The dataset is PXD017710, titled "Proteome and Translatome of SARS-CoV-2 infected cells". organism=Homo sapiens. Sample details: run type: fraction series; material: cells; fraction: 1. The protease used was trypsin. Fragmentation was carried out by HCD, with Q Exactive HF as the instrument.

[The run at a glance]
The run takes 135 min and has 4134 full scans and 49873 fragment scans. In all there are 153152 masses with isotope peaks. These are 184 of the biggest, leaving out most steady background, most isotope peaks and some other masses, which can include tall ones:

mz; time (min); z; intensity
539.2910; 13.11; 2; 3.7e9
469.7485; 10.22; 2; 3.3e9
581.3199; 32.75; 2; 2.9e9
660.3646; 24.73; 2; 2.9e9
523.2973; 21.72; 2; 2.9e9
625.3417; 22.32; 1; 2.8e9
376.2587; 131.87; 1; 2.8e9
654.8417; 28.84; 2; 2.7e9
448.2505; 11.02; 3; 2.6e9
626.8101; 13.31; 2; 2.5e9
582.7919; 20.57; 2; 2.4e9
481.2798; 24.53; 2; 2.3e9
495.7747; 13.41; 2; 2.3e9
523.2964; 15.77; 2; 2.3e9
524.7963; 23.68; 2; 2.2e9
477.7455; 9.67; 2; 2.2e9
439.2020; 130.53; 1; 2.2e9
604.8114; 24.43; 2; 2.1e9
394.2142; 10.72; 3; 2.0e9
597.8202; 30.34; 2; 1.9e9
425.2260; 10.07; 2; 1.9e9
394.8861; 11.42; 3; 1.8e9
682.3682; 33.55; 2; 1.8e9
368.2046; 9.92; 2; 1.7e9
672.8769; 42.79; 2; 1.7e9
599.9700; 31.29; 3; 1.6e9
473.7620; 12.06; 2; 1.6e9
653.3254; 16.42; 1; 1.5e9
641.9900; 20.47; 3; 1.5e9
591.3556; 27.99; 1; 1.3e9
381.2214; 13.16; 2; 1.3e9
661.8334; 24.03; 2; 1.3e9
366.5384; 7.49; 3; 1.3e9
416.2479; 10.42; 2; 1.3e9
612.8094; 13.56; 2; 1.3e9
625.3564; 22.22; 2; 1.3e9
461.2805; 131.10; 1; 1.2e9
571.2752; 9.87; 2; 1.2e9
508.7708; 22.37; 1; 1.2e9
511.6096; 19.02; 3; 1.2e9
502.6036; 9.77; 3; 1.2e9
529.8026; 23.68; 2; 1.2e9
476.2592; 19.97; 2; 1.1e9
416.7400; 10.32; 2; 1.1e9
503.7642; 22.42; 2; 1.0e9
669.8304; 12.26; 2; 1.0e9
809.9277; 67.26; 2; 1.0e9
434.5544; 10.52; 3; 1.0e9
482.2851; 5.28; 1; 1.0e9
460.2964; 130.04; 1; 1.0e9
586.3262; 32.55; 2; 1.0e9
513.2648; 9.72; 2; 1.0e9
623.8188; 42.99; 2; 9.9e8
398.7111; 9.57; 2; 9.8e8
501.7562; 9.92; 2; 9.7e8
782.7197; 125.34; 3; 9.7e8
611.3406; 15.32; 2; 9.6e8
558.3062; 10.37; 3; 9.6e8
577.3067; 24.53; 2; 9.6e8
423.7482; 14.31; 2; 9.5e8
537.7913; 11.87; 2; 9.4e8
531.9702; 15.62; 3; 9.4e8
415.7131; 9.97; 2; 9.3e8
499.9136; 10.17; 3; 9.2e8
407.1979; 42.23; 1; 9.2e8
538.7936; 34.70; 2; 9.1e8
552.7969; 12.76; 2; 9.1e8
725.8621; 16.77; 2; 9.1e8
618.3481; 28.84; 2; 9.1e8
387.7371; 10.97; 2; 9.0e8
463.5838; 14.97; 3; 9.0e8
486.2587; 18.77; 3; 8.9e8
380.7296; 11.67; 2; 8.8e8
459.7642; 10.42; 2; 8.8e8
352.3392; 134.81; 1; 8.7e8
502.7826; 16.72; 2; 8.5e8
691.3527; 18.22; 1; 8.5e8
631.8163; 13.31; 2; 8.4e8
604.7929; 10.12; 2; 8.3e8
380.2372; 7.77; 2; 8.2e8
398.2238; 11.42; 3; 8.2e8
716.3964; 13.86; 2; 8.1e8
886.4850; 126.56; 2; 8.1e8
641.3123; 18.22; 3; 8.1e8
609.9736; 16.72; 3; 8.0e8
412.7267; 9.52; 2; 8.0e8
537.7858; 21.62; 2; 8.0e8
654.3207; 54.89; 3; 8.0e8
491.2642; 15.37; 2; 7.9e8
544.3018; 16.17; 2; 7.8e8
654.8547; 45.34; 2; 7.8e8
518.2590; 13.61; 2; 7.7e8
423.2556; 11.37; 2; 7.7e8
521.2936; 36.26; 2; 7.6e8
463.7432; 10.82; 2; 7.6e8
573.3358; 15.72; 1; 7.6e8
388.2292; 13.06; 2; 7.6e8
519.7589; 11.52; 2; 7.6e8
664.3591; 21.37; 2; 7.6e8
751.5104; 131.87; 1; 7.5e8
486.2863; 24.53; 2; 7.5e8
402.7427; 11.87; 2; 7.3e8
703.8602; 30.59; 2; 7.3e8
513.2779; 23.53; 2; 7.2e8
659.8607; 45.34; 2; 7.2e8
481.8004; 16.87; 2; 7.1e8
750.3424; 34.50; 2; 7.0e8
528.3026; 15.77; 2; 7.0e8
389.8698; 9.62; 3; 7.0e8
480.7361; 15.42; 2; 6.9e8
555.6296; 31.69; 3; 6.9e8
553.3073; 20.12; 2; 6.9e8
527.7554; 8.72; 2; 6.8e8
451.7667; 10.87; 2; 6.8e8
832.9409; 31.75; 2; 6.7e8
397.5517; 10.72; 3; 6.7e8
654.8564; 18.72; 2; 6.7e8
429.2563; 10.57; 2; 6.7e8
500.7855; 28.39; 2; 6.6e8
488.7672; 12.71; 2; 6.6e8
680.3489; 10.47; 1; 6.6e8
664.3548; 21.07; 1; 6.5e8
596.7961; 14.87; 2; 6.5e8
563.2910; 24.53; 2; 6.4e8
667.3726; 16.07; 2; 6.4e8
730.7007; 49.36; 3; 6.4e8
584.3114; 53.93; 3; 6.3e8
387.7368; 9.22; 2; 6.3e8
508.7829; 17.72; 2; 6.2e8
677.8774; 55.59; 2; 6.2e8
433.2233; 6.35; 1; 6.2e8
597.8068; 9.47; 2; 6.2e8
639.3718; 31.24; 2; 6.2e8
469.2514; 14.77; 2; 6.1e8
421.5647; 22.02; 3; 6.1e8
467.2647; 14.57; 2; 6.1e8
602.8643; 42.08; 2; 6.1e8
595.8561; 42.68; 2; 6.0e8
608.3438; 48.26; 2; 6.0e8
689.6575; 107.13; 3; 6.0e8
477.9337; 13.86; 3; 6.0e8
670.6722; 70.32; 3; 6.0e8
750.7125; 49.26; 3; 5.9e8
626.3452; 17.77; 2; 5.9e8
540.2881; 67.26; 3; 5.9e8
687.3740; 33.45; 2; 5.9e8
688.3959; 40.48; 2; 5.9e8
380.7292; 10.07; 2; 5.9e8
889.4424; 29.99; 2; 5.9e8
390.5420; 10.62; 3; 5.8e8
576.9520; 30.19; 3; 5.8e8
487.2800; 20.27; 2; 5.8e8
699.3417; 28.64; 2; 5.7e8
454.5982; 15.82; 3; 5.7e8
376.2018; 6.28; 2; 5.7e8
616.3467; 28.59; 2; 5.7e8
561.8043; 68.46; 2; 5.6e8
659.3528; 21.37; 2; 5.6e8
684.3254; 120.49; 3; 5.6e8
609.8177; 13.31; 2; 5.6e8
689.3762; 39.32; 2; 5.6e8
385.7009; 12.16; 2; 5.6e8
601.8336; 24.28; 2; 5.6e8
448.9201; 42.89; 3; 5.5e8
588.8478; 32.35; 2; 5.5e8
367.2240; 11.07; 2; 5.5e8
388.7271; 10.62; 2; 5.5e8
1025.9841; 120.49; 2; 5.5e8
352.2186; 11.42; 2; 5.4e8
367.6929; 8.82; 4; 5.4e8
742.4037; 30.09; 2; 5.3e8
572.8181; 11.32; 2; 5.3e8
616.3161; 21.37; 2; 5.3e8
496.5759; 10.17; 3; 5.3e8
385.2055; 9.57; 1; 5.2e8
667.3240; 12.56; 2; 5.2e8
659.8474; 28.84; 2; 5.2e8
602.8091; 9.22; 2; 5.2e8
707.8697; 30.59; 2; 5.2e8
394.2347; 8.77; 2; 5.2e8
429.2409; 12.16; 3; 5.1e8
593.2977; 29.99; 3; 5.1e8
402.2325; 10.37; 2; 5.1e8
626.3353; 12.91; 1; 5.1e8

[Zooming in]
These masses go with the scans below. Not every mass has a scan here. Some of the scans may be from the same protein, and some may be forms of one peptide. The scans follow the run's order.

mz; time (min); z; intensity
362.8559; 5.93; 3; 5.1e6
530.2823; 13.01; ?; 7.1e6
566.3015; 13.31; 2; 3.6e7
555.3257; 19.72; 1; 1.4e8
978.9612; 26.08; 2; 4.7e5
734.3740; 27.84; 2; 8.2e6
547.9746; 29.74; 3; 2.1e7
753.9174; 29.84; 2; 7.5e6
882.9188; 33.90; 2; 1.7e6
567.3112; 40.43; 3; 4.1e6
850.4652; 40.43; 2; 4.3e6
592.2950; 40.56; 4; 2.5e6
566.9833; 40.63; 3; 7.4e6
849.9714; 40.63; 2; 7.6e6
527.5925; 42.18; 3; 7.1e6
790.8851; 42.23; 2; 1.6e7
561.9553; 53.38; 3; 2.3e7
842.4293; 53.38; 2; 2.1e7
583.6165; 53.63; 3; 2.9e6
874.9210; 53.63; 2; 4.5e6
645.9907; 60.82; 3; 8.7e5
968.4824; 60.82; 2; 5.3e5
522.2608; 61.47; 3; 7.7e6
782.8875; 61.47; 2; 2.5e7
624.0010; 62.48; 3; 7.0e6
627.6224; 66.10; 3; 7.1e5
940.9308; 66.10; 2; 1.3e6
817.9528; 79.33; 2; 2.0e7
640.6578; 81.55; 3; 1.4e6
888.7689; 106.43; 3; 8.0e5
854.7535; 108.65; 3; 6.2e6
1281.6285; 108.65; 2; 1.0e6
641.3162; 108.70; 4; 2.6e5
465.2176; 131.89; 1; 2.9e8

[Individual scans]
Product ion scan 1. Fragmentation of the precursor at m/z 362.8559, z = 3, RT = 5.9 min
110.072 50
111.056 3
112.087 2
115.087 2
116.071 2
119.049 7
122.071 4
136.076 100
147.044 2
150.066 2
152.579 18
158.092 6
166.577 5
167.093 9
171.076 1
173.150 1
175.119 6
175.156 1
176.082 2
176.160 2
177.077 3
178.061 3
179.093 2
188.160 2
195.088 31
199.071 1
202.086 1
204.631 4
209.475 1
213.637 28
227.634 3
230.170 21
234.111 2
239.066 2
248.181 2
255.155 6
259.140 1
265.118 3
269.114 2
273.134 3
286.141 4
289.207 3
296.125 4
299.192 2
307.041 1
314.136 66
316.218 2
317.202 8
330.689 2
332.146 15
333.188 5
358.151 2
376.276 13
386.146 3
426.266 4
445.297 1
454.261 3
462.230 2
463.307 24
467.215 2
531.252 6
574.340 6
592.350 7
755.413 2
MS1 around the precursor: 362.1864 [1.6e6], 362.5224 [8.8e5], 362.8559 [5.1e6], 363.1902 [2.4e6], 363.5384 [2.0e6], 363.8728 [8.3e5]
Sequences that fit:
- HGHYESK[TMT6plex] (confident)
Protein: Unconventional myosin-Ia (MYO1A, Q9UBC5)
Peak identities:
376.28 y1
463.31 y2
592.35 y3
755.41 y4
195.09 b2
332.15 b3
166.58 b3^2+
445.30 y2-18
574.34 y3-18
177.08 b2-18
314.14 b3-18
167.09 a2
358.15 internal GHY
110.07 Imm-H
136.08 Imm-Y
230.17 cleaved tag

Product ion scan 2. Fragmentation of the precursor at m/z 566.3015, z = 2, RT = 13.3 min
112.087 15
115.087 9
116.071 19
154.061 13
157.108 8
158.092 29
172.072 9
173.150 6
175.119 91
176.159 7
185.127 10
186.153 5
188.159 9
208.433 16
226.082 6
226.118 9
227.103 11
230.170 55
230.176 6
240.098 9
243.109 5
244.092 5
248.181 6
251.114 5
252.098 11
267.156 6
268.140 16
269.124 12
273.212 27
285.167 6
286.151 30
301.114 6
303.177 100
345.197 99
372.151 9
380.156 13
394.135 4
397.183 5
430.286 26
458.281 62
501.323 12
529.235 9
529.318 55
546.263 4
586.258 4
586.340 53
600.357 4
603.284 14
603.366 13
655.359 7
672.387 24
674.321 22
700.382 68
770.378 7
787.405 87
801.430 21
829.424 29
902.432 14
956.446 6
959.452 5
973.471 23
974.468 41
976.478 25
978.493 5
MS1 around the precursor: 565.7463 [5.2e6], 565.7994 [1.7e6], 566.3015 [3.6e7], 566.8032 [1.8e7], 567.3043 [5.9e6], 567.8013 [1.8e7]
Sequences that fit:
- [TMT6plex]-DLAGNEQR (confident)
Protein: P2X purinoceptor 4 (P2RX4, Q99571)
Peak identities:
175.12 y1
303.18 y2
546.26 y4
603.28 y5
674.32 y6
787.41 y7
345.20 b1
458.28 b2
529.32 b3
586.34 b4
700.38 b5
829.42 b6
157.11 y1-18
158.09 y1-17
285.17 y2-18
286.15 y2-17
529.24 y4-17
586.26 y5-17
770.38 y7-17
430.29 a2
501.32 a3
672.39 a5
801.43 a6
172.07 internal GN
185.13 internal LA
226.08 internal NE-18
243.11 internal AGN
244.09 internal NE
301.11 internal GNE
372.15 internal NEQ
112.09 Imm-R-17
230.17 cleaved tag

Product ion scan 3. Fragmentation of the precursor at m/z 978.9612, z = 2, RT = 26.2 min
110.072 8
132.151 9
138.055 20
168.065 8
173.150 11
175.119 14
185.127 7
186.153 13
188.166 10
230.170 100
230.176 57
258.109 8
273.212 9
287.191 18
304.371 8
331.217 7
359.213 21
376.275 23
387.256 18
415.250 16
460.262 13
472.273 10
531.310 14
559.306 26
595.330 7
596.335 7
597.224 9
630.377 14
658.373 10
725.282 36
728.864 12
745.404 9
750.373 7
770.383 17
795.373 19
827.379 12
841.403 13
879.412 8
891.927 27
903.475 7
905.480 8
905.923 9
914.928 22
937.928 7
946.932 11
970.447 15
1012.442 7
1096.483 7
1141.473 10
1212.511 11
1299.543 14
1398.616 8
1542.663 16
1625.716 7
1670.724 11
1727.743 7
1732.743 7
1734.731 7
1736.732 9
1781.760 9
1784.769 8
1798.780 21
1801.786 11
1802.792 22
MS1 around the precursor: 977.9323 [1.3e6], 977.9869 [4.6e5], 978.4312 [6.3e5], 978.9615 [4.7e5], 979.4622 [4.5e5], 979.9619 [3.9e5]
Sequences that fit: no peptide assigned

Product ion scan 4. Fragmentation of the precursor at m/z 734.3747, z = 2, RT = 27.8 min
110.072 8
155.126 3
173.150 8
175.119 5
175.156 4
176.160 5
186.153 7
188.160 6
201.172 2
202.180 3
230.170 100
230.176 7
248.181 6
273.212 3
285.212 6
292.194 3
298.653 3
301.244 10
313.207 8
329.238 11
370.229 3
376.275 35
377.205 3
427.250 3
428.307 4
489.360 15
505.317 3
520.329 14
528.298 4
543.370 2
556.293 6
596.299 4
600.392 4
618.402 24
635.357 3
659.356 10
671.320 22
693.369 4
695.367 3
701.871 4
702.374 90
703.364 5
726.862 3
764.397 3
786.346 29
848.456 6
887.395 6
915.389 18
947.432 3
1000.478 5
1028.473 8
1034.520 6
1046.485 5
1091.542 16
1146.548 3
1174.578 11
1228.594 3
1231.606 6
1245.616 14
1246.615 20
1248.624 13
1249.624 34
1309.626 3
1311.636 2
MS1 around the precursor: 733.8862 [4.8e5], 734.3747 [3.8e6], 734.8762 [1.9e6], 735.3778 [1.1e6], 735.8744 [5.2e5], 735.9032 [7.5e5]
Sequences that fit:
- [TMT6plex]-M[Oxidation]GGEDDELK[TMT6plex] (confident)
Protein: Nuclear inhibitor of protein phosphatase 1 (PPP1R8, Q12972)
Peak identities:
376.28 y1
489.36 y2
618.40 y3
848.46 y5
1034.52 y7
1091.54 y8
377.21 b1
600.39 y3-18
370.23 b2-64
427.25 b3-64
556.29 b4-64
671.32 b5-64
786.35 b6-64
915.39 b7-64
1028.47 b8-64
702.37 parent-64^2+
230.17 cleaved tag

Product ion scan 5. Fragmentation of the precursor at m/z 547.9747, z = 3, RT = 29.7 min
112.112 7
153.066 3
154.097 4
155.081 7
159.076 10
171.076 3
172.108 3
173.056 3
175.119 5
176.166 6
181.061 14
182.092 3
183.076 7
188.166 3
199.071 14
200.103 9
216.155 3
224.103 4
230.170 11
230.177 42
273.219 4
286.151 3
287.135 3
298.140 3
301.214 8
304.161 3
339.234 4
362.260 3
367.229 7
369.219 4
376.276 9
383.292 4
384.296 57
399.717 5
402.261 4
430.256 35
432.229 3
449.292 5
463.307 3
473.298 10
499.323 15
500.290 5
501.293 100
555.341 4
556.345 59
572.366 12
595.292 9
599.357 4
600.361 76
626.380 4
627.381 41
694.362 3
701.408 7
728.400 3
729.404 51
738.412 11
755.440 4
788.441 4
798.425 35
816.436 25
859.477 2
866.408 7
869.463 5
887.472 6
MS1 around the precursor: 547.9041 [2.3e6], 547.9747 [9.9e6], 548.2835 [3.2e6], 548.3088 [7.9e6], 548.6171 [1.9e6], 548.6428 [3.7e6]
Sequences that fit: not identified

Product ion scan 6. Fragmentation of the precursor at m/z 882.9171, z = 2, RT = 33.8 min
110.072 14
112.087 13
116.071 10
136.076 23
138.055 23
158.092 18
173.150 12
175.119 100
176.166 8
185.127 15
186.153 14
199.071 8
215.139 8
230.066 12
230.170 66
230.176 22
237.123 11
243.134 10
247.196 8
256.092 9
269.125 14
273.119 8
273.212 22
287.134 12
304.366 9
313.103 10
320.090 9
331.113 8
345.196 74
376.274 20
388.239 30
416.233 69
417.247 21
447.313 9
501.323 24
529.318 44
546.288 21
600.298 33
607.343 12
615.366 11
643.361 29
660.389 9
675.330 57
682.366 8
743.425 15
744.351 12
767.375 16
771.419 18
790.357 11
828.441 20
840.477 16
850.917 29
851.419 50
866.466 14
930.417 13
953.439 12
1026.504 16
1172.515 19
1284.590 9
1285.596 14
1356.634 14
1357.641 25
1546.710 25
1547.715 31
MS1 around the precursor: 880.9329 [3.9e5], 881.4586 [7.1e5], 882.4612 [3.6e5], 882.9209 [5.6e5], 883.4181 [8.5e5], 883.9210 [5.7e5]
Sequences that fit:
- [TMT6plex]-DAINQGM[Oxidation]DEELER (confident)
Protein: Pyruvate dehydrogenase E1 component subunit beta, mitochondrial (PDHB, P11177)
Peak identities:
175.12 y1
417.25 y3
546.29 y4
675.33 y5
790.36 y6
345.20 b1
416.23 b2
529.32 b3
643.36 b4
771.42 b5
828.44 b6
158.09 y1-17
287.13 y2-17
930.42 y8-64
1172.52 y10-64
1285.60 y11-64
1356.63 y12-64
1026.50 b8-64
1284.59 b10-64
388.24 a2
501.32 a3
615.37 a4
743.43 a5
850.92 parent-64^2+
185.13 internal AI
215.14 internal EL-28
243.13 internal EL
320.09 internal GM[Oxidation]D
112.09 Imm-R-17
230.17 cleaved tag
851.42 parent-64^2+ isotope

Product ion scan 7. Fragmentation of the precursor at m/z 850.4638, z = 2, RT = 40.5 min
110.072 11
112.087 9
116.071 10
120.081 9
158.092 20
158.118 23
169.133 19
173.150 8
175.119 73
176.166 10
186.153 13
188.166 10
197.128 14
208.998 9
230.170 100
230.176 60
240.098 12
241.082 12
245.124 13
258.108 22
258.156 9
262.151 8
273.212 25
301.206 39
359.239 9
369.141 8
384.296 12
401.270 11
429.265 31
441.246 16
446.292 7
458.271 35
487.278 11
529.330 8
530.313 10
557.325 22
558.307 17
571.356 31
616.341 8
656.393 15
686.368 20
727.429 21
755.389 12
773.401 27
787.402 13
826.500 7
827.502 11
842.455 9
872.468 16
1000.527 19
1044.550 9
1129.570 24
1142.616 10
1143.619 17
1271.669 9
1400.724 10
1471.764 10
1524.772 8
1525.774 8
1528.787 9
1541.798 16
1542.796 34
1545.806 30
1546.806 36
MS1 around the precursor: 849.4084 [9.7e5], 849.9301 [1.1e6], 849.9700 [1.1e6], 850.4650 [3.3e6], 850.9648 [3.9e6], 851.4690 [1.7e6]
Sequences that fit:
- [TMT6plex]-AQQVAVQ[Deamidated]EQEIAR (probable)
Protein: Flotillin-1 (FLOT1, O75955)
Peak identities:
175.12 y1
359.24 y3
616.34 y5
1271.67 y11
301.21 b1
429.27 b2
557.33 b3
656.39 b4
727.43 b5
826.50 b6
158.09 y1-17
273.21 a1
401.27 a2
529.33 a3
112.09 Imm-R-17
230.17 cleaved tag

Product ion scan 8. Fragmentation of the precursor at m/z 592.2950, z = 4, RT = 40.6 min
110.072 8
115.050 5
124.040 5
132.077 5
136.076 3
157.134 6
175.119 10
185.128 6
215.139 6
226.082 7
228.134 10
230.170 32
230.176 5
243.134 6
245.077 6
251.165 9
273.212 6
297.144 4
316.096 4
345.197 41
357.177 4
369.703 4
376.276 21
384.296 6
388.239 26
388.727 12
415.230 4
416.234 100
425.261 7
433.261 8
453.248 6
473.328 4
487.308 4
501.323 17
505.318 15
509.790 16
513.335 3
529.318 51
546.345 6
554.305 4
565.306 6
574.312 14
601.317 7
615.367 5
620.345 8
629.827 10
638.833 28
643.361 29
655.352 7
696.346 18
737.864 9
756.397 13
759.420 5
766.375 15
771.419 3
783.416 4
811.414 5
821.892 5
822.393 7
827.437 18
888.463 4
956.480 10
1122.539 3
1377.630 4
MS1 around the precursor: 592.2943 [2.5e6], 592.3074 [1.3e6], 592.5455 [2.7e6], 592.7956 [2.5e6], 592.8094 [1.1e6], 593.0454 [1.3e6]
Against scan 6, the neutral mass is about 601.33 Da heavier. Shared peaks include scan 6's b1, b2, b3, b4 and b5.
Sequences that fit:
- [TMT6plex]-DAINQGM[Oxidation]DEELERDEK[TMT6plex] (confident)
Protein: Pyruvate dehydrogenase E1 component subunit beta, mitochondrial (PDHB, P11177)
Peak identities:
376.28 y1
505.32 y2
620.35 y3
388.73 y4^2+
453.25 y5^2+
509.79 y6^2+
574.31 y7^2+
638.83 y8^2+
696.35 y9^2+
345.20 b1
416.23 b2
529.32 b3
643.36 b4
771.42 b5
487.31 y2-18
759.42 y4-17
888.46 y5-17
565.31 y7-18^2+
629.83 y8-18^2+
811.41 b6-17
388.24 a2
501.32 a3
615.37 a4
157.13 internal AI-28
185.13 internal AI
215.14 internal EL-28
228.13 internal IN
243.13 internal EL
245.08 internal DE
230.17 cleaved tag

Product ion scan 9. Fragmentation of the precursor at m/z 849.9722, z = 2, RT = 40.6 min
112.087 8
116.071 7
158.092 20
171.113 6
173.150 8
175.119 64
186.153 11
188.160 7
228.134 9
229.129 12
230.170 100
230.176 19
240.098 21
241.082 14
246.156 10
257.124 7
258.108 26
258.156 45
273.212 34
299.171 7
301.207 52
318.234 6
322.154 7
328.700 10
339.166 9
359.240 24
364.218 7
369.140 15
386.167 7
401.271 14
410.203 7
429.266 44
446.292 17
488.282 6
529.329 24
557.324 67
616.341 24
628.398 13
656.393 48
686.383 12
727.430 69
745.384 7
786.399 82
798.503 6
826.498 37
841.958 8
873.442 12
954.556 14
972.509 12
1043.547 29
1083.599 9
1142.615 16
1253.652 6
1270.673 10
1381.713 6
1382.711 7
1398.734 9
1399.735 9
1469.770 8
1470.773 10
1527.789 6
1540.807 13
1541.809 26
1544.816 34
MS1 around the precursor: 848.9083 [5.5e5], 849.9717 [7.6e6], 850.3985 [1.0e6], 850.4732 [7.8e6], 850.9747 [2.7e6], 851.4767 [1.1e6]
Against scan 7, this peptide measures about 0.98 Da lighter. Shared peaks include that scan's b2, b3, b4, b5, b6, y1, y3 and y5. Moved by the same mass: that scan's y11 to 1270.67.
Sequences that fit:
- [TMT6plex]-AQQVAVQEQEIAR (confident)
Protein: Flotillin-1 (FLOT1, O75955)
Peak identities:
175.12 y1
246.16 y2
359.24 y3
488.28 y4
616.34 y5
745.38 y6
873.44 y7
972.51 y8
1043.55 y9
1142.62 y10
1270.67 y11
1398.73 y12
301.21 b1
429.27 b2
557.32 b3
656.39 b4
727.43 b5
826.50 b6
954.56 b7
1083.60 b8
158.09 y1-17
229.13 y2-17
1253.65 y11-17
1381.71 y12-17
273.21 a1
401.27 a2
529.33 a3
628.40 a4
798.50 a6
171.11 internal VA
228.13 internal QV
240.10 internal QE-18
257.12 internal QQ
258.11 internal QE
299.17 internal QVA
386.17 internal QEQ
112.09 Imm-R-17
230.17 cleaved tag
1382.71 y12-17 isotope
1399.74 y12 isotope

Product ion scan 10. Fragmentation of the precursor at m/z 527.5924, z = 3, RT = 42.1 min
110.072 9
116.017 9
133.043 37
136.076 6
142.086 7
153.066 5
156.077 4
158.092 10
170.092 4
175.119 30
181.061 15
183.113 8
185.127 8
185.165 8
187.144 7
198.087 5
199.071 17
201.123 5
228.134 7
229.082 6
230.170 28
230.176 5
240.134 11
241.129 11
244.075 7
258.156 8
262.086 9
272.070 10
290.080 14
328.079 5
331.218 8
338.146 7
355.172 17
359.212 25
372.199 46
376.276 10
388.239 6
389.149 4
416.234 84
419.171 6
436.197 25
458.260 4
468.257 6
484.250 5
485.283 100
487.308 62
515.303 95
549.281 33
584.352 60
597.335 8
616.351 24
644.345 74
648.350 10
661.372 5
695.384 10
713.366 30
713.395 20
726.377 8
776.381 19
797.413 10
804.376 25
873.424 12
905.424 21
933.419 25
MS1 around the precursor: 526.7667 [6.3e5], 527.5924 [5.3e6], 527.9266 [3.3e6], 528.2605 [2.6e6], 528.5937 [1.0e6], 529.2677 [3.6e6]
Sequences that fit:
- [TMT6plex]-EGVEC[Carbamidomethyl]EVINM[Oxidation]R (confident)
Protein: Pyruvate dehydrogenase E1 component subunit beta, mitochondrial (PDHB, P11177)
Peak identities:
175.12 y1
436.20 y3
549.28 y4
648.35 y5
359.21 b1
416.23 b2
515.30 b3
644.35 b4
804.38 b5
933.42 b6
158.09 y1-17
258.16 y2-64
153.07 y2-17^2+
372.20 y3-64
419.17 y3-17
485.28 y4-64
584.35 y5-64
713.40 y6-64
873.42 y7-64
331.22 a1
388.24 a2
487.31 a3
616.35 a4
776.38 a5
905.42 a6
228.13 internal IN
262.09 internal NM[Oxidation]
272.07 internal EC[Carbamidomethyl]-18
290.08 internal EC[Carbamidomethyl]
389.15 internal VEC[Carbamidomethyl]
133.04 Imm-C(cam)
230.17 cleaved tag

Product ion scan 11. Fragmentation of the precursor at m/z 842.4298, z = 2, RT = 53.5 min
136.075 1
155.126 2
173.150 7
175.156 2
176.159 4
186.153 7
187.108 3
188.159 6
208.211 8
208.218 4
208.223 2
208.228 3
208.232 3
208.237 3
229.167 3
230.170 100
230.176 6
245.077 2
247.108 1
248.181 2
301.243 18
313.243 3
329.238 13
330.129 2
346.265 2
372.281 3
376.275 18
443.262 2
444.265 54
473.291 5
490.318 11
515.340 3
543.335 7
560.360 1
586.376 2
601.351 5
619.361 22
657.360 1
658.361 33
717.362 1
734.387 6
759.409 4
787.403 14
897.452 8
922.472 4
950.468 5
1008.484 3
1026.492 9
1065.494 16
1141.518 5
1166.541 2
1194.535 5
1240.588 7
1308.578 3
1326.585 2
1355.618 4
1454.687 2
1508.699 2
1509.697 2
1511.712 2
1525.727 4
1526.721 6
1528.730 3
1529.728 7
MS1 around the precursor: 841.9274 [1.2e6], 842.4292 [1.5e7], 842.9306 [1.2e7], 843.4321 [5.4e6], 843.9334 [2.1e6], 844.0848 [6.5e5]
Sequences that fit:
- [TMT6plex]-VDVDEYDENK[TMT6plex] (confident)
Protein: Actin-related protein 2/3 complex subunit 5 (ARPC5, O15511)
Peak identities:
376.28 y1
490.32 y2
619.36 y3
734.39 y4
897.45 y5
1026.49 y6
1141.52 y7
1240.59 y8
1355.62 y9
329.24 b1
444.27 b2
543.34 b3
658.36 b4
787.40 b5
950.47 b6
1065.49 b7
1194.54 b8
1308.58 b9
473.29 y2-17
601.35 y3-18
717.36 y4-17
1008.48 y6-18
301.24 a1
515.34 a3
759.41 a5
922.47 a6
1166.54 a8
245.08 internal DE
330.13 internal DVD
136.08 Imm-Y
230.17 cleaved tag

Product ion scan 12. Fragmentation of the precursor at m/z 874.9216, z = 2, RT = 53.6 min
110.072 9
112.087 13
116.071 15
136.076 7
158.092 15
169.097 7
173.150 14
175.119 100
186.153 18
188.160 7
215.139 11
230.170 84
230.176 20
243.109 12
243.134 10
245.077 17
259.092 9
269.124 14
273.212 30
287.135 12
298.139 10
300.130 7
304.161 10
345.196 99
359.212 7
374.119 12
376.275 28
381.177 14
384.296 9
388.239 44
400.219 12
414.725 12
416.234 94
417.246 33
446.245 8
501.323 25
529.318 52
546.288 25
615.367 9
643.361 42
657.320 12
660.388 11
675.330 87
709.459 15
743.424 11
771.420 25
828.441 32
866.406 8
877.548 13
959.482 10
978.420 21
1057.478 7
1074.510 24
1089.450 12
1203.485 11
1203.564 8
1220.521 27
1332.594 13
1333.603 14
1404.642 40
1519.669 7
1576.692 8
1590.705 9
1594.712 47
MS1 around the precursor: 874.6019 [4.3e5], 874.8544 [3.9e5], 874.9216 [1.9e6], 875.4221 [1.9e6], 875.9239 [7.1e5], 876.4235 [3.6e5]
Relative to scan 6, the neutral mass is about 15.99 Da lighter. Shared peaks include that scan's b3, b4, b5, b6, y1, y3, y4 and y5.
Sequences that fit:
- [TMT6plex]-DAINQGMDEELER (confident)
Protein: Pyruvate dehydrogenase E1 component subunit beta, mitochondrial (PDHB, P11177)
Peak identities:
175.12 y1
304.16 y2
417.25 y3
546.29 y4
675.33 y5
978.42 y8
1220.52 y10
1333.60 y11
1404.64 y12
345.20 b1
416.23 b2
529.32 b3
643.36 b4
771.42 b5
828.44 b6
959.48 b7
1074.51 b8
1332.59 b10
158.09 y1-17
287.14 y2-17
400.22 y3-17
657.32 y5-18
1089.45 y9-17
1203.49 y10-17
1057.48 b8-17
388.24 a2
501.32 a3
615.37 a4
743.42 a5
866.41 parent-17^2+
215.14 internal EL-28
243.11 internal NQ
243.13 internal EL
245.08 internal DE
259.09 internal EE
300.13 internal NQG
374.12 internal DEE
112.09 Imm-R-17
230.17 cleaved tag

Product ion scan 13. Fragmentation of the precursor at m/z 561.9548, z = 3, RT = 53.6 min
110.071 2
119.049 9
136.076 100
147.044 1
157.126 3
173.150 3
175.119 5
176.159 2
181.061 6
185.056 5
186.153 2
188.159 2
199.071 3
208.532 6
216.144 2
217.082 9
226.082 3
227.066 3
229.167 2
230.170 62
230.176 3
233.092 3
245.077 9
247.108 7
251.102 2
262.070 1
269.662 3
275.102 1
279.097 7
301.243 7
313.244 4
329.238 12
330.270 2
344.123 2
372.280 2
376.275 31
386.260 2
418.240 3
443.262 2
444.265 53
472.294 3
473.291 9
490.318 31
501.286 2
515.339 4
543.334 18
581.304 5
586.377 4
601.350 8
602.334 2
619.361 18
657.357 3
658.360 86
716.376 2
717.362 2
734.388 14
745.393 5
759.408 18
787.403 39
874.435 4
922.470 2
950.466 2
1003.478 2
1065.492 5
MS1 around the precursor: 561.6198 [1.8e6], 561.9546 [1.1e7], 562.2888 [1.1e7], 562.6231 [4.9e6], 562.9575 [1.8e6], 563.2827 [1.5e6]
Same neutral mass as scan 11, in a different charge state and at about the same time. Shared peaks include that scan's b4, b5, b6, b7, y1, y2, y3 and y4.
Sequences that fit:
- [TMT6plex]-VDVDEYDENK[TMT6plex] (confident)
Protein: Actin-related protein 2/3 complex subunit 5 (ARPC5, O15511)
Peak identities:
376.28 y1
490.32 y2
619.36 y3
734.39 y4
329.24 b1
444.27 b2
543.33 b3
658.36 b4
787.40 b5
950.47 b6
1065.49 b7
473.29 y2-17
601.35 y3-18
602.33 y3-17
716.38 y4-18
717.36 y4-17
301.24 a1
515.34 a3
759.41 a5
922.47 a6
217.08 internal DE-28
227.07 internal DE-18
245.08 internal DE
251.10 internal YD-28
279.10 internal YD
136.08 Imm-Y
230.17 cleaved tag

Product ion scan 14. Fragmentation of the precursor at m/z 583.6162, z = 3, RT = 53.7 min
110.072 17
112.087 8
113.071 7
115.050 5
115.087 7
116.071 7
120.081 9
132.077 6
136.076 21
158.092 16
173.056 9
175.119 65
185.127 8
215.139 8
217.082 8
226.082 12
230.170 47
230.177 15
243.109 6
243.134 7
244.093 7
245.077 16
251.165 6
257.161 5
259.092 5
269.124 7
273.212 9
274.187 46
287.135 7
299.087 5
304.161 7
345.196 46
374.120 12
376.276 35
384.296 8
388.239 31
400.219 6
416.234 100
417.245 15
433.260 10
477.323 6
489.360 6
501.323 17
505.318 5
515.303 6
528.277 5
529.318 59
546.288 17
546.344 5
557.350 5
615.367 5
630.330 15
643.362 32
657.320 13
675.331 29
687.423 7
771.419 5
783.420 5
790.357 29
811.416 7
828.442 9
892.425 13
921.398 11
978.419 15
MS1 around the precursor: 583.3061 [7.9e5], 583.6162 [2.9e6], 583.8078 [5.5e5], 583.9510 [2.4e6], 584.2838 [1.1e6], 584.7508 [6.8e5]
The same neutral mass as scan 12, in a different charge state and at about the same time. The peaks in common include that scan's b5, b6, y1, y2, y3, y4, y5 and y8.
Sequences that fit:
- [TMT6plex]-DAINQGMDEELER (confident)
Protein: Pyruvate dehydrogenase E1 component subunit beta, mitochondrial (PDHB, P11177)
Peak identities:
175.12 y1
304.16 y2
417.25 y3
546.29 y4
675.33 y5
790.36 y6
921.40 y7
978.42 y8
345.20 b1
416.23 b2
529.32 b3
643.36 b4
771.42 b5
828.44 b6
158.09 y1-17
287.14 y2-17
400.22 y3-17
528.28 y4-18
657.32 y5-18
811.42 b6-17
388.24 a2
501.32 a3
615.37 a4
185.13 internal AI
215.14 internal EL-28
217.08 internal DE-28
243.11 internal NQ
243.13 internal EL
245.08 internal DE
259.09 internal EE
374.12 internal DEE
112.09 Imm-R-17
230.17 cleaved tag

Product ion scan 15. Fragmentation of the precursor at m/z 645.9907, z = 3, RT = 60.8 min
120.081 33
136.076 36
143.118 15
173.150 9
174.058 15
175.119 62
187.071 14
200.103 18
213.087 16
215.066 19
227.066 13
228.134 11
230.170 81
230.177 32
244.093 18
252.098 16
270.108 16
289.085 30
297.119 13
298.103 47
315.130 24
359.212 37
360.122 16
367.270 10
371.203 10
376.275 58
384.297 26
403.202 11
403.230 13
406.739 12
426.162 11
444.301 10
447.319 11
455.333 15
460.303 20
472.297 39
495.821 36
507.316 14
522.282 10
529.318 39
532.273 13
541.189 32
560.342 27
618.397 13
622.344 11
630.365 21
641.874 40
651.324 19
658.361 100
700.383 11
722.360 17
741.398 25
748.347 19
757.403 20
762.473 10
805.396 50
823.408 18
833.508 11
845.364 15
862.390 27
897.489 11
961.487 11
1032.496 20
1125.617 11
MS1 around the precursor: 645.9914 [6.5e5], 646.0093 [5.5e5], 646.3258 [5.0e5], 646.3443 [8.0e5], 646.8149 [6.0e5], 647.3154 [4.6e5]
Sequences that fit:
- [TMT6plex]-EIGEM[Oxidation]VGLNSEEVER (confident)
Protein: Unconventional myosin-Ia (MYO1A, Q9UBC5)
Peak identities:
175.12 y1
403.23 y3
532.27 y4
748.35 y6
862.39 y7
1032.50 y9
359.21 b1
472.30 b2
529.32 b3
658.36 b4
805.40 b5
961.49 b7
845.36 y7-17
741.40 b5-64
897.49 b7-64
444.30 a2
630.37 a4
230.17 cleaved tag

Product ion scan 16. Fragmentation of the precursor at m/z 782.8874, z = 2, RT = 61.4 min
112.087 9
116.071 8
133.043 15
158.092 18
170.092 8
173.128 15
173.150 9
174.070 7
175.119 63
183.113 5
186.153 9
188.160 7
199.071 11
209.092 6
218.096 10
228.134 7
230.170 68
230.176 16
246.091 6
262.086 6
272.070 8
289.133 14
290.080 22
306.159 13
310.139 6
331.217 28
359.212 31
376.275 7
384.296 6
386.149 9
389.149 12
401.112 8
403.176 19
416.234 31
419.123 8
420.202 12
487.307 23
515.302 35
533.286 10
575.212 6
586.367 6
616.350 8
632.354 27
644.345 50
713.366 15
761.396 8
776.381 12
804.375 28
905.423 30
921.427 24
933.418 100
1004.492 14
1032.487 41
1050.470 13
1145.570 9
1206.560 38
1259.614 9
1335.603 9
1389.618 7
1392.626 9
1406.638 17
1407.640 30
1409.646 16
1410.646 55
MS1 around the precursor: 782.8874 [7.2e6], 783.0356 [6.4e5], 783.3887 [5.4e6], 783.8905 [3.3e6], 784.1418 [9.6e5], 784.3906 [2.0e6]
Compared with scan 10, the neutral mass is about 16.00 Da lighter. Recurring here: scan 10's b1, b2, b3, b4, b5, b6 and y1. Moved by the same mass: that scan's y3 to 420.20, y4 to 533.29, y5 to 632.35.
Sequences that fit:
- [TMT6plex]-EGVEC[Carbamidomethyl]EVINMR (confident)
Protein: Pyruvate dehydrogenase E1 component subunit beta, mitochondrial (PDHB, P11177)
Peak identities:
175.12 y1
306.16 y2
420.20 y3
533.29 y4
632.35 y5
761.40 y6
921.43 y7
1050.47 y8
1206.56 y10
359.21 b1
416.23 b2
515.30 b3
644.35 b4
804.38 b5
933.42 b6
1032.49 b7
1145.57 b8
1259.61 b9
158.09 y1-17
289.13 y2-17
403.18 y3-17
331.22 a1
487.31 a3
616.35 a4
776.38 a5
905.42 a6
1004.49 a7
218.10 internal NM-28
228.13 internal IN
246.09 internal NM
262.09 internal EC[Carbamidomethyl]-28
272.07 internal EC[Carbamidomethyl]-18
290.08 internal EC[Carbamidomethyl]
389.15 internal VEC[Carbamidomethyl]
401.11 internal EC[Carbamidomethyl]E-18
419.12 internal EC[Carbamidomethyl]E
112.09 Imm-R-17
133.04 Imm-C(cam)
230.17 cleaved tag

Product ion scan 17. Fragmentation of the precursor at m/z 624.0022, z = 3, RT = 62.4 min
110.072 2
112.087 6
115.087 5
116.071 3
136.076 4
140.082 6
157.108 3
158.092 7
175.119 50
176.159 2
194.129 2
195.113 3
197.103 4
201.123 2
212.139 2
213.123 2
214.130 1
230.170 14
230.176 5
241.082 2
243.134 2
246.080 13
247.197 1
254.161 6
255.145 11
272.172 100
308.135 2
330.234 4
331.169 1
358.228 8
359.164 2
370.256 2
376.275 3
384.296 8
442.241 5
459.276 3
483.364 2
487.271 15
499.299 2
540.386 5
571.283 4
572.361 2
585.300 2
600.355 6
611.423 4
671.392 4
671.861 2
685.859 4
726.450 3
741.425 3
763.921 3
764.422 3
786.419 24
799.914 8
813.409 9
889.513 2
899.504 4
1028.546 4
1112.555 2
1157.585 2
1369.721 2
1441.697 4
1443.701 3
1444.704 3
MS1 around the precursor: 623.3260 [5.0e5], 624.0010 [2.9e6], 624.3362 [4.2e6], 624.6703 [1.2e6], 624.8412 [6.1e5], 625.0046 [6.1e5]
Sequences that fit:
- [TMT6plex]-QEIADIEEGRIDPR (confident)
Protein: Glycine dehydrogenase (decarboxylating), mitochondrial (GLDC, P23378)
Peak identities:
175.12 y1
272.17 y2
358.23 b1
487.27 b2
600.36 b3
671.39 b4
786.42 b5
899.50 b6
1028.55 b7
1157.59 b8
685.86 b10^2+
799.91 b12^2+
157.11 y1-18
158.09 y1-17
254.16 y2-18
255.15 y2-17
330.23 a1
459.28 a2
572.36 a3
214.13 internal GR
243.13 internal EI
442.24 internal GRID
112.09 Imm-R-17
230.17 cleaved tag

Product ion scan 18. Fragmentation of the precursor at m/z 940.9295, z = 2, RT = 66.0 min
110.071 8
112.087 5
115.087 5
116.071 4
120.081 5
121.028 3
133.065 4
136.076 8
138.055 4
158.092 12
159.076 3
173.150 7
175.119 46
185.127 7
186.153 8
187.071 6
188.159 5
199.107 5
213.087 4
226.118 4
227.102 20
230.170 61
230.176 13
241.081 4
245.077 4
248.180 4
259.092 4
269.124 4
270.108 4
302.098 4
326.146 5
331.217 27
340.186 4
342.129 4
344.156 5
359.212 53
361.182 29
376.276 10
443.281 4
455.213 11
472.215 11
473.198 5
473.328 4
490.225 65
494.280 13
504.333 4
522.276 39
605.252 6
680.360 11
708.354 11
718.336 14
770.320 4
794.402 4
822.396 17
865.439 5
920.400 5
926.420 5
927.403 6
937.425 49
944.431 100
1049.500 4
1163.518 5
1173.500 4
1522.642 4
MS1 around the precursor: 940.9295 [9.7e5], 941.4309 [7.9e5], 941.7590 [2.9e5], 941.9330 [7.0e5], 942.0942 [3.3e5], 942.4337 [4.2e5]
Sequences that fit:
- [TMT6plex]-EYWNDPELDEGER (confident)
Protein: Protein KRI1 homolog (KRI1, Q8N9T8)
Peak identities:
175.12 y1
361.18 y3
490.23 y4
605.25 y5
718.34 y6
944.43 y8
1173.50 y10
1522.64 y12
359.21 b1
522.28 b2
708.35 b3
822.40 b4
937.43 b5
1163.52 b7
158.09 y1-17
344.16 y3-17
472.22 y4-18
473.20 y4-17
926.42 y8-18
927.40 y8-17
920.40 b5-17
331.22 a1
494.28 a2
680.36 a3
794.40 a4
159.08 internal EG-28
187.07 internal EG
199.11 internal PE-28
213.09 internal DP
227.10 internal PE
245.08 internal DE
302.10 internal DEG
340.19 internal PEL
342.13 internal DPE
455.21 internal DPEL
112.09 Imm-R-17
136.08 Imm-Y
230.17 cleaved tag

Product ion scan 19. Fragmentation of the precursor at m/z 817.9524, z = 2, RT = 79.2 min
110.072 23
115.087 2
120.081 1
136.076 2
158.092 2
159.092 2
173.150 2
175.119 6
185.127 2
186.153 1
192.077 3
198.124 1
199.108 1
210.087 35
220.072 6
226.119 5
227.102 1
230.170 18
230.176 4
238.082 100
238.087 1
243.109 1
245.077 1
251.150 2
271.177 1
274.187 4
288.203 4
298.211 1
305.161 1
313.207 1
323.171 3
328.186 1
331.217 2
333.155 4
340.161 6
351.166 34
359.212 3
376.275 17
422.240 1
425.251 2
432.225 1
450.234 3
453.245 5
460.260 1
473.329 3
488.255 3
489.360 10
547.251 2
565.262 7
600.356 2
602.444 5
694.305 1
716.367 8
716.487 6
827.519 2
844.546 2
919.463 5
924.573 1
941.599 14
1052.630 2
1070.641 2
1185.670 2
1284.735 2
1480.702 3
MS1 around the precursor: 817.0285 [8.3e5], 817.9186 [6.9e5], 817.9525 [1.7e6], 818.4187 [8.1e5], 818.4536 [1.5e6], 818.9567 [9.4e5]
Sequences that fit: none found

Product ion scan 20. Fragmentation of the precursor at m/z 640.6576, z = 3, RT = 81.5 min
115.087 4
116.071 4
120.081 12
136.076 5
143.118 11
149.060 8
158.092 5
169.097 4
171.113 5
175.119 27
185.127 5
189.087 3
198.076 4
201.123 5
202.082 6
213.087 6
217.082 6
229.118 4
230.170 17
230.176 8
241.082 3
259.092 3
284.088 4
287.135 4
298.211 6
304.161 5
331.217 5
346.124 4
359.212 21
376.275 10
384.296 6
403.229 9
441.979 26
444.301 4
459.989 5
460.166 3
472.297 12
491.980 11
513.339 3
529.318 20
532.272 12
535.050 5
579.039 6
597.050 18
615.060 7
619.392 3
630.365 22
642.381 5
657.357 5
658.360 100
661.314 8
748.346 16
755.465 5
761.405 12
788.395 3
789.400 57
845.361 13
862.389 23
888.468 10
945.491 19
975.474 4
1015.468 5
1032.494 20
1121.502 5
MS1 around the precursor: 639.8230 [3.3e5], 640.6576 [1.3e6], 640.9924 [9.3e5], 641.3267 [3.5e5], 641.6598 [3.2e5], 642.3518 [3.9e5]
Against scan 15, this peptide measures about 16.00 Da lighter. Shared peaks include scan 15's b3, b4, y1, y3, y4, y6, y7 and y9. Shifted by that mass: scan 15's b5 to 789.40, b7 to 945.49.
Sequences that fit:
- [TMT6plex]-EIGEMVGLNSEEVER (confident)
Protein: Unconventional myosin-Ia (MYO1A, Q9UBC5)
Peak identities:
175.12 y1
304.16 y2
403.23 y3
532.27 y4
661.31 y5
748.35 y6
862.39 y7
975.47 y8
1032.49 y9
359.21 b1
472.30 b2
529.32 b3
658.36 b4
789.40 b5
888.47 b6
945.49 b7
158.09 y1-17
287.14 y2-17
845.36 y7-17
1015.47 y9-17
331.22 a1
444.30 a2
630.37 a4
761.41 a5
143.12 internal IG-28
171.11 internal IG
189.09 internal SE-28
201.12 internal EV-28
202.08 internal NS
217.08 internal SE
229.12 internal EV
241.08 internal EE-18
259.09 internal EE
346.12 internal SEE
460.17 internal NSEE
230.17 cleaved tag

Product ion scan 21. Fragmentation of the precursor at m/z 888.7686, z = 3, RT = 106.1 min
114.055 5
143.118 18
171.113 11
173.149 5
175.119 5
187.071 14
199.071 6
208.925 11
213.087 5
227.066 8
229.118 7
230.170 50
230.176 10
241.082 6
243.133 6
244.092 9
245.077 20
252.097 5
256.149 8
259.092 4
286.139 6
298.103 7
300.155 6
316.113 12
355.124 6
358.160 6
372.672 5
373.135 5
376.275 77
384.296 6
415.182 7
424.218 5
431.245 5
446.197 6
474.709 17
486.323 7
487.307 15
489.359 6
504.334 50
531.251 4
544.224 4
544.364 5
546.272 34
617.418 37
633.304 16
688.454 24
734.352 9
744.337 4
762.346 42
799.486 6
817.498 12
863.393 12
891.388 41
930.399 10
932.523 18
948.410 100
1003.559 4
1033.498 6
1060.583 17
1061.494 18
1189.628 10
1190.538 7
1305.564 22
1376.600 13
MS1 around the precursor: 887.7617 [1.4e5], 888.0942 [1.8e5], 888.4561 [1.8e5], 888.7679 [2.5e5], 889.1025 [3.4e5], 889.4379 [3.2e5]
Sequences that fit:
- [TMT6plex]-SNDSEEGLEDAVEGADEALQK[TMT6plex] (confident)
Protein: T-complex protein 11-like protein 1 (TCP11L1, Q9NUJ3)
Peak identities:
376.28 y1
504.33 y2
617.42 y3
688.45 y4
817.50 y5
932.52 y6
1003.56 y7
1060.58 y8
1189.63 y9
431.25 b2
546.27 b3
633.30 b4
762.35 b5
891.39 b6
948.41 b7
1061.49 b8
1190.54 b9
1305.56 b10
1376.60 b11
486.32 y2-18
487.31 y2-17
799.49 y5-18
744.34 b5-18
930.40 b7-18
734.35 a5
863.39 a6
1033.50 a8
143.12 internal GL-28
171.11 internal GL
187.07 internal EG
227.07 internal ED-18
229.12 internal VE
241.08 internal EE-18
243.13 internal LE
244.09 internal GAD
245.08 internal ED
259.09 internal EE
286.14 internal DAV
298.10 internal EEG-18
300.16 internal EGL
316.11 internal EEG
358.16 internal LED
373.14 internal EGAD
415.18 internal GLED
230.17 cleaved tag

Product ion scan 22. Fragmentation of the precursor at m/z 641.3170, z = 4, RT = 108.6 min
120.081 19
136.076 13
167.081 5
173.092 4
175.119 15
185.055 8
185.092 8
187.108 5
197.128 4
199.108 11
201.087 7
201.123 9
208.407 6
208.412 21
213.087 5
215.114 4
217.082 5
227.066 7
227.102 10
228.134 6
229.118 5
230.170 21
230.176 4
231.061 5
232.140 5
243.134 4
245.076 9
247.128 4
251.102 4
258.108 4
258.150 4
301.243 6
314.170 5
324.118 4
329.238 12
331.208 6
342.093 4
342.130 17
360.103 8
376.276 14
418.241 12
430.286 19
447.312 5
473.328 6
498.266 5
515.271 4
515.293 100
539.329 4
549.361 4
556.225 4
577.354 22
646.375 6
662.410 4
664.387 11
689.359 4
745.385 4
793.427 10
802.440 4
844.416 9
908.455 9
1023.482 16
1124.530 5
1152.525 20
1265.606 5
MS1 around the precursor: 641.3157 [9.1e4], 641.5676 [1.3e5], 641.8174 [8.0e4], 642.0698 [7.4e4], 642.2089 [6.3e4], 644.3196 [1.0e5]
Sequences that fit:
- [TMT6plex]-VTFSEDDEIINPEDVDPSVGR (confident)
Protein: Nuclear inhibitor of protein phosphatase 1 (PPP1R8, Q12972)
Peak identities:
175.12 y1
232.14 y2
331.21 y3
418.24 y4
515.29 y5
258.15 y5^2+
844.42 y8
329.24 b1
430.29 b2
577.35 b3
664.39 b4
793.43 b5
908.46 b6
1023.48 b7
1152.53 b8
1265.61 b9
215.11 y2-17
498.27 y5-17
646.38 b4-18
301.24 a1
549.36 a3
1124.53 a8
167.08 internal PS-18
185.09 internal PS
187.11 internal SV
199.11 internal PE-28
213.09 internal DP
217.08 internal SE
227.07 internal ED-18
227.10 internal PE
228.13 internal IN
231.06 internal DD
243.13 internal EI
245.08 internal ED
324.12 internal PED-18
342.09 internal EDD-18
342.13 internal PED
360.10 internal EDD
556.23 internal PEDVD
120.08 Imm-F
230.17 cleaved tag

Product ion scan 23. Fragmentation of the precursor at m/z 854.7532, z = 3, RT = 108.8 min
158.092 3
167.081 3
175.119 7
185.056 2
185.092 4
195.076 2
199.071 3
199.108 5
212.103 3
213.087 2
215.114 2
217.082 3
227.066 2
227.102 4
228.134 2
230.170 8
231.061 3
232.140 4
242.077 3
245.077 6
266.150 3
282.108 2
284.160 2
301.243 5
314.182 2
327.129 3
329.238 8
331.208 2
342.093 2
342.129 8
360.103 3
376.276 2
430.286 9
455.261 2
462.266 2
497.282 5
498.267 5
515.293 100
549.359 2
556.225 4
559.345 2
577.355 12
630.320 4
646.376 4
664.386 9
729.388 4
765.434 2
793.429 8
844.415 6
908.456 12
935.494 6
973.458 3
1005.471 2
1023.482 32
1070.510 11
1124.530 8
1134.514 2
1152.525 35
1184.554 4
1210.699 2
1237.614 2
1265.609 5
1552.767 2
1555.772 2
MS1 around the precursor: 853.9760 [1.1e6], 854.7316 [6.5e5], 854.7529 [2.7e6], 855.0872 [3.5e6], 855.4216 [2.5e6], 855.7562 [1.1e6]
Same neutral mass as scan 22, in a different charge state and at about the same time. The peaks in common include that scan's b7, b8, b9, y1, y2, y3, y5 and y8.
Sequences that fit:
- [TMT6plex]-VTFSEDDEIINPEDVDPSVGR (confident)
Protein: Nuclear inhibitor of protein phosphatase 1 (PPP1R8, Q12972)
Peak identities:
175.12 y1
232.14 y2
331.21 y3
515.29 y5
630.32 y6
729.39 y7
844.42 y8
973.46 y9
1070.51 y10
1184.55 y11
329.24 b1
430.29 b2
577.36 b3
664.39 b4
793.43 b5
908.46 b6
1023.48 b7
1152.53 b8
1265.61 b9
158.09 y1-17
215.11 y2-17
314.18 y3-17
497.28 y5-18
498.27 y5-17
559.35 b3-18
646.38 b4-18
1005.47 b7-18
1134.51 b8-18
301.24 a1
549.36 a3
765.43 a5
1124.53 a8
1237.61 a9
167.08 internal PS-18
185.09 internal PS
199.07 internal SE-18
199.11 internal PE-28
212.10 internal NP
213.09 internal DP
217.08 internal SE
227.07 internal ED-18
227.10 internal PE
228.13 internal IN
231.06 internal DD
245.08 internal ED
266.15 internal PSV-18
284.16 internal PSV
342.09 internal EDD-18
342.13 internal PED
360.10 internal EDD
556.23 internal PEDVD
230.17 cleaved tag

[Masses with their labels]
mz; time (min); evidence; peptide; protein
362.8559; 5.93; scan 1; HGHYESK[TMT6plex]; MYO1A
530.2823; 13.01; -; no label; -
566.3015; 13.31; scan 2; [TMT6plex]-DLAGNEQR; P2RX4
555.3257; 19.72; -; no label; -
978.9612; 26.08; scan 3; no label; -
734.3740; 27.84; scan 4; [TMT6plex]-M[Oxidation]GGEDDELK[TMT6plex]; PPP1R8
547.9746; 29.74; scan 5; no label; -
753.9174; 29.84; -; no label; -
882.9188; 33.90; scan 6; [TMT6plex]-DAINQGM[Oxidation]DEELER; PDHB
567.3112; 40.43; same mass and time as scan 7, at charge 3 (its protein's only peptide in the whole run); [TMT6plex]-AQQVAVQ[Deamidated]EQEIAR; FLOT1 (rests on one peptide)
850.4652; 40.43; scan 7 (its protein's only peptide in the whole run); [TMT6plex]-AQQVAVQ[Deamidated]EQEIAR; FLOT1 (rests on one peptide)
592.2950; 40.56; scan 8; [TMT6plex]-DAINQGM[Oxidation]DEELERDEK[TMT6plex]; PDHB
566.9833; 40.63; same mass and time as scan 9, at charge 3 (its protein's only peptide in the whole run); [TMT6plex]-AQQVAVQEQEIAR; FLOT1 (rests on one peptide)
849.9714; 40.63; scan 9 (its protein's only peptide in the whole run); [TMT6plex]-AQQVAVQEQEIAR; FLOT1 (rests on one peptide)
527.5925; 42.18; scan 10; [TMT6plex]-EGVEC[Carbamidomethyl]EVINM[Oxidation]R; PDHB
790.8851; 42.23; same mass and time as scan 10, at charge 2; [TMT6plex]-EGVEC[Carbamidomethyl]EVINM[Oxidation]R; PDHB
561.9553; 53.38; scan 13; [TMT6plex]-VDVDEYDENK[TMT6plex]; ARPC5
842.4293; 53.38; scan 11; [TMT6plex]-VDVDEYDENK[TMT6plex]; ARPC5
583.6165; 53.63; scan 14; [TMT6plex]-DAINQGMDEELER; PDHB
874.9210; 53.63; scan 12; [TMT6plex]-DAINQGMDEELER; PDHB
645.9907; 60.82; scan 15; [TMT6plex]-EIGEM[Oxidation]VGLNSEEVER; MYO1A
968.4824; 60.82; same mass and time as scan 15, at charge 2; [TMT6plex]-EIGEM[Oxidation]VGLNSEEVER; MYO1A
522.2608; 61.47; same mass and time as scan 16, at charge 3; [TMT6plex]-EGVEC[Carbamidomethyl]EVINMR; PDHB
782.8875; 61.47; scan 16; [TMT6plex]-EGVEC[Carbamidomethyl]EVINMR; PDHB
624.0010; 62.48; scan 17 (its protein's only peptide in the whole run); [TMT6plex]-QEIADIEEGRIDPR; GLDC (rests on one peptide)
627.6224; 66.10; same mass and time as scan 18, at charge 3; [TMT6plex]-EYWNDPELDEGER; KRI1
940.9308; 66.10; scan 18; [TMT6plex]-EYWNDPELDEGER; KRI1
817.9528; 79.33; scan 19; no label; -
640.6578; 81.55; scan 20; [TMT6plex]-EIGEMVGLNSEEVER; MYO1A
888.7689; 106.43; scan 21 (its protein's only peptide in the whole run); [TMT6plex]-SNDSEEGLEDAVEGADEALQK[TMT6plex]; TCP11L1 (rests on one peptide)
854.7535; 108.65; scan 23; [TMT6plex]-VTFSEDDEIINPEDVDPSVGR; PPP1R8
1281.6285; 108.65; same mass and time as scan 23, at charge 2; [TMT6plex]-VTFSEDDEIINPEDVDPSVGR; PPP1R8
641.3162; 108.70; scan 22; [TMT6plex]-VTFSEDDEIINPEDVDPSVGR; PPP1R8
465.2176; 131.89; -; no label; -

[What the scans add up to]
- Scans 1, 15 and 20: 2 peptides of Unconventional myosin-Ia (MYO1A, Q9UBC5). These scans cover residues 301-315 and 479-485 of its 1043 residues.
- Scans 4, 22 and 23: 2 peptides of Nuclear inhibitor of protein phosphatase 1 (PPP1R8, Q12972). These scans cover residues 143-151 and 201-221 of its 351 residues.
- Scans 6, 8, 10, 12, 14 and 16: 3 peptides of Pyruvate dehydrogenase E1 component subunit beta, mitochondrial (PDHB, P11177). These scans cover residues 37-52 and 259-269 of its 359 residues.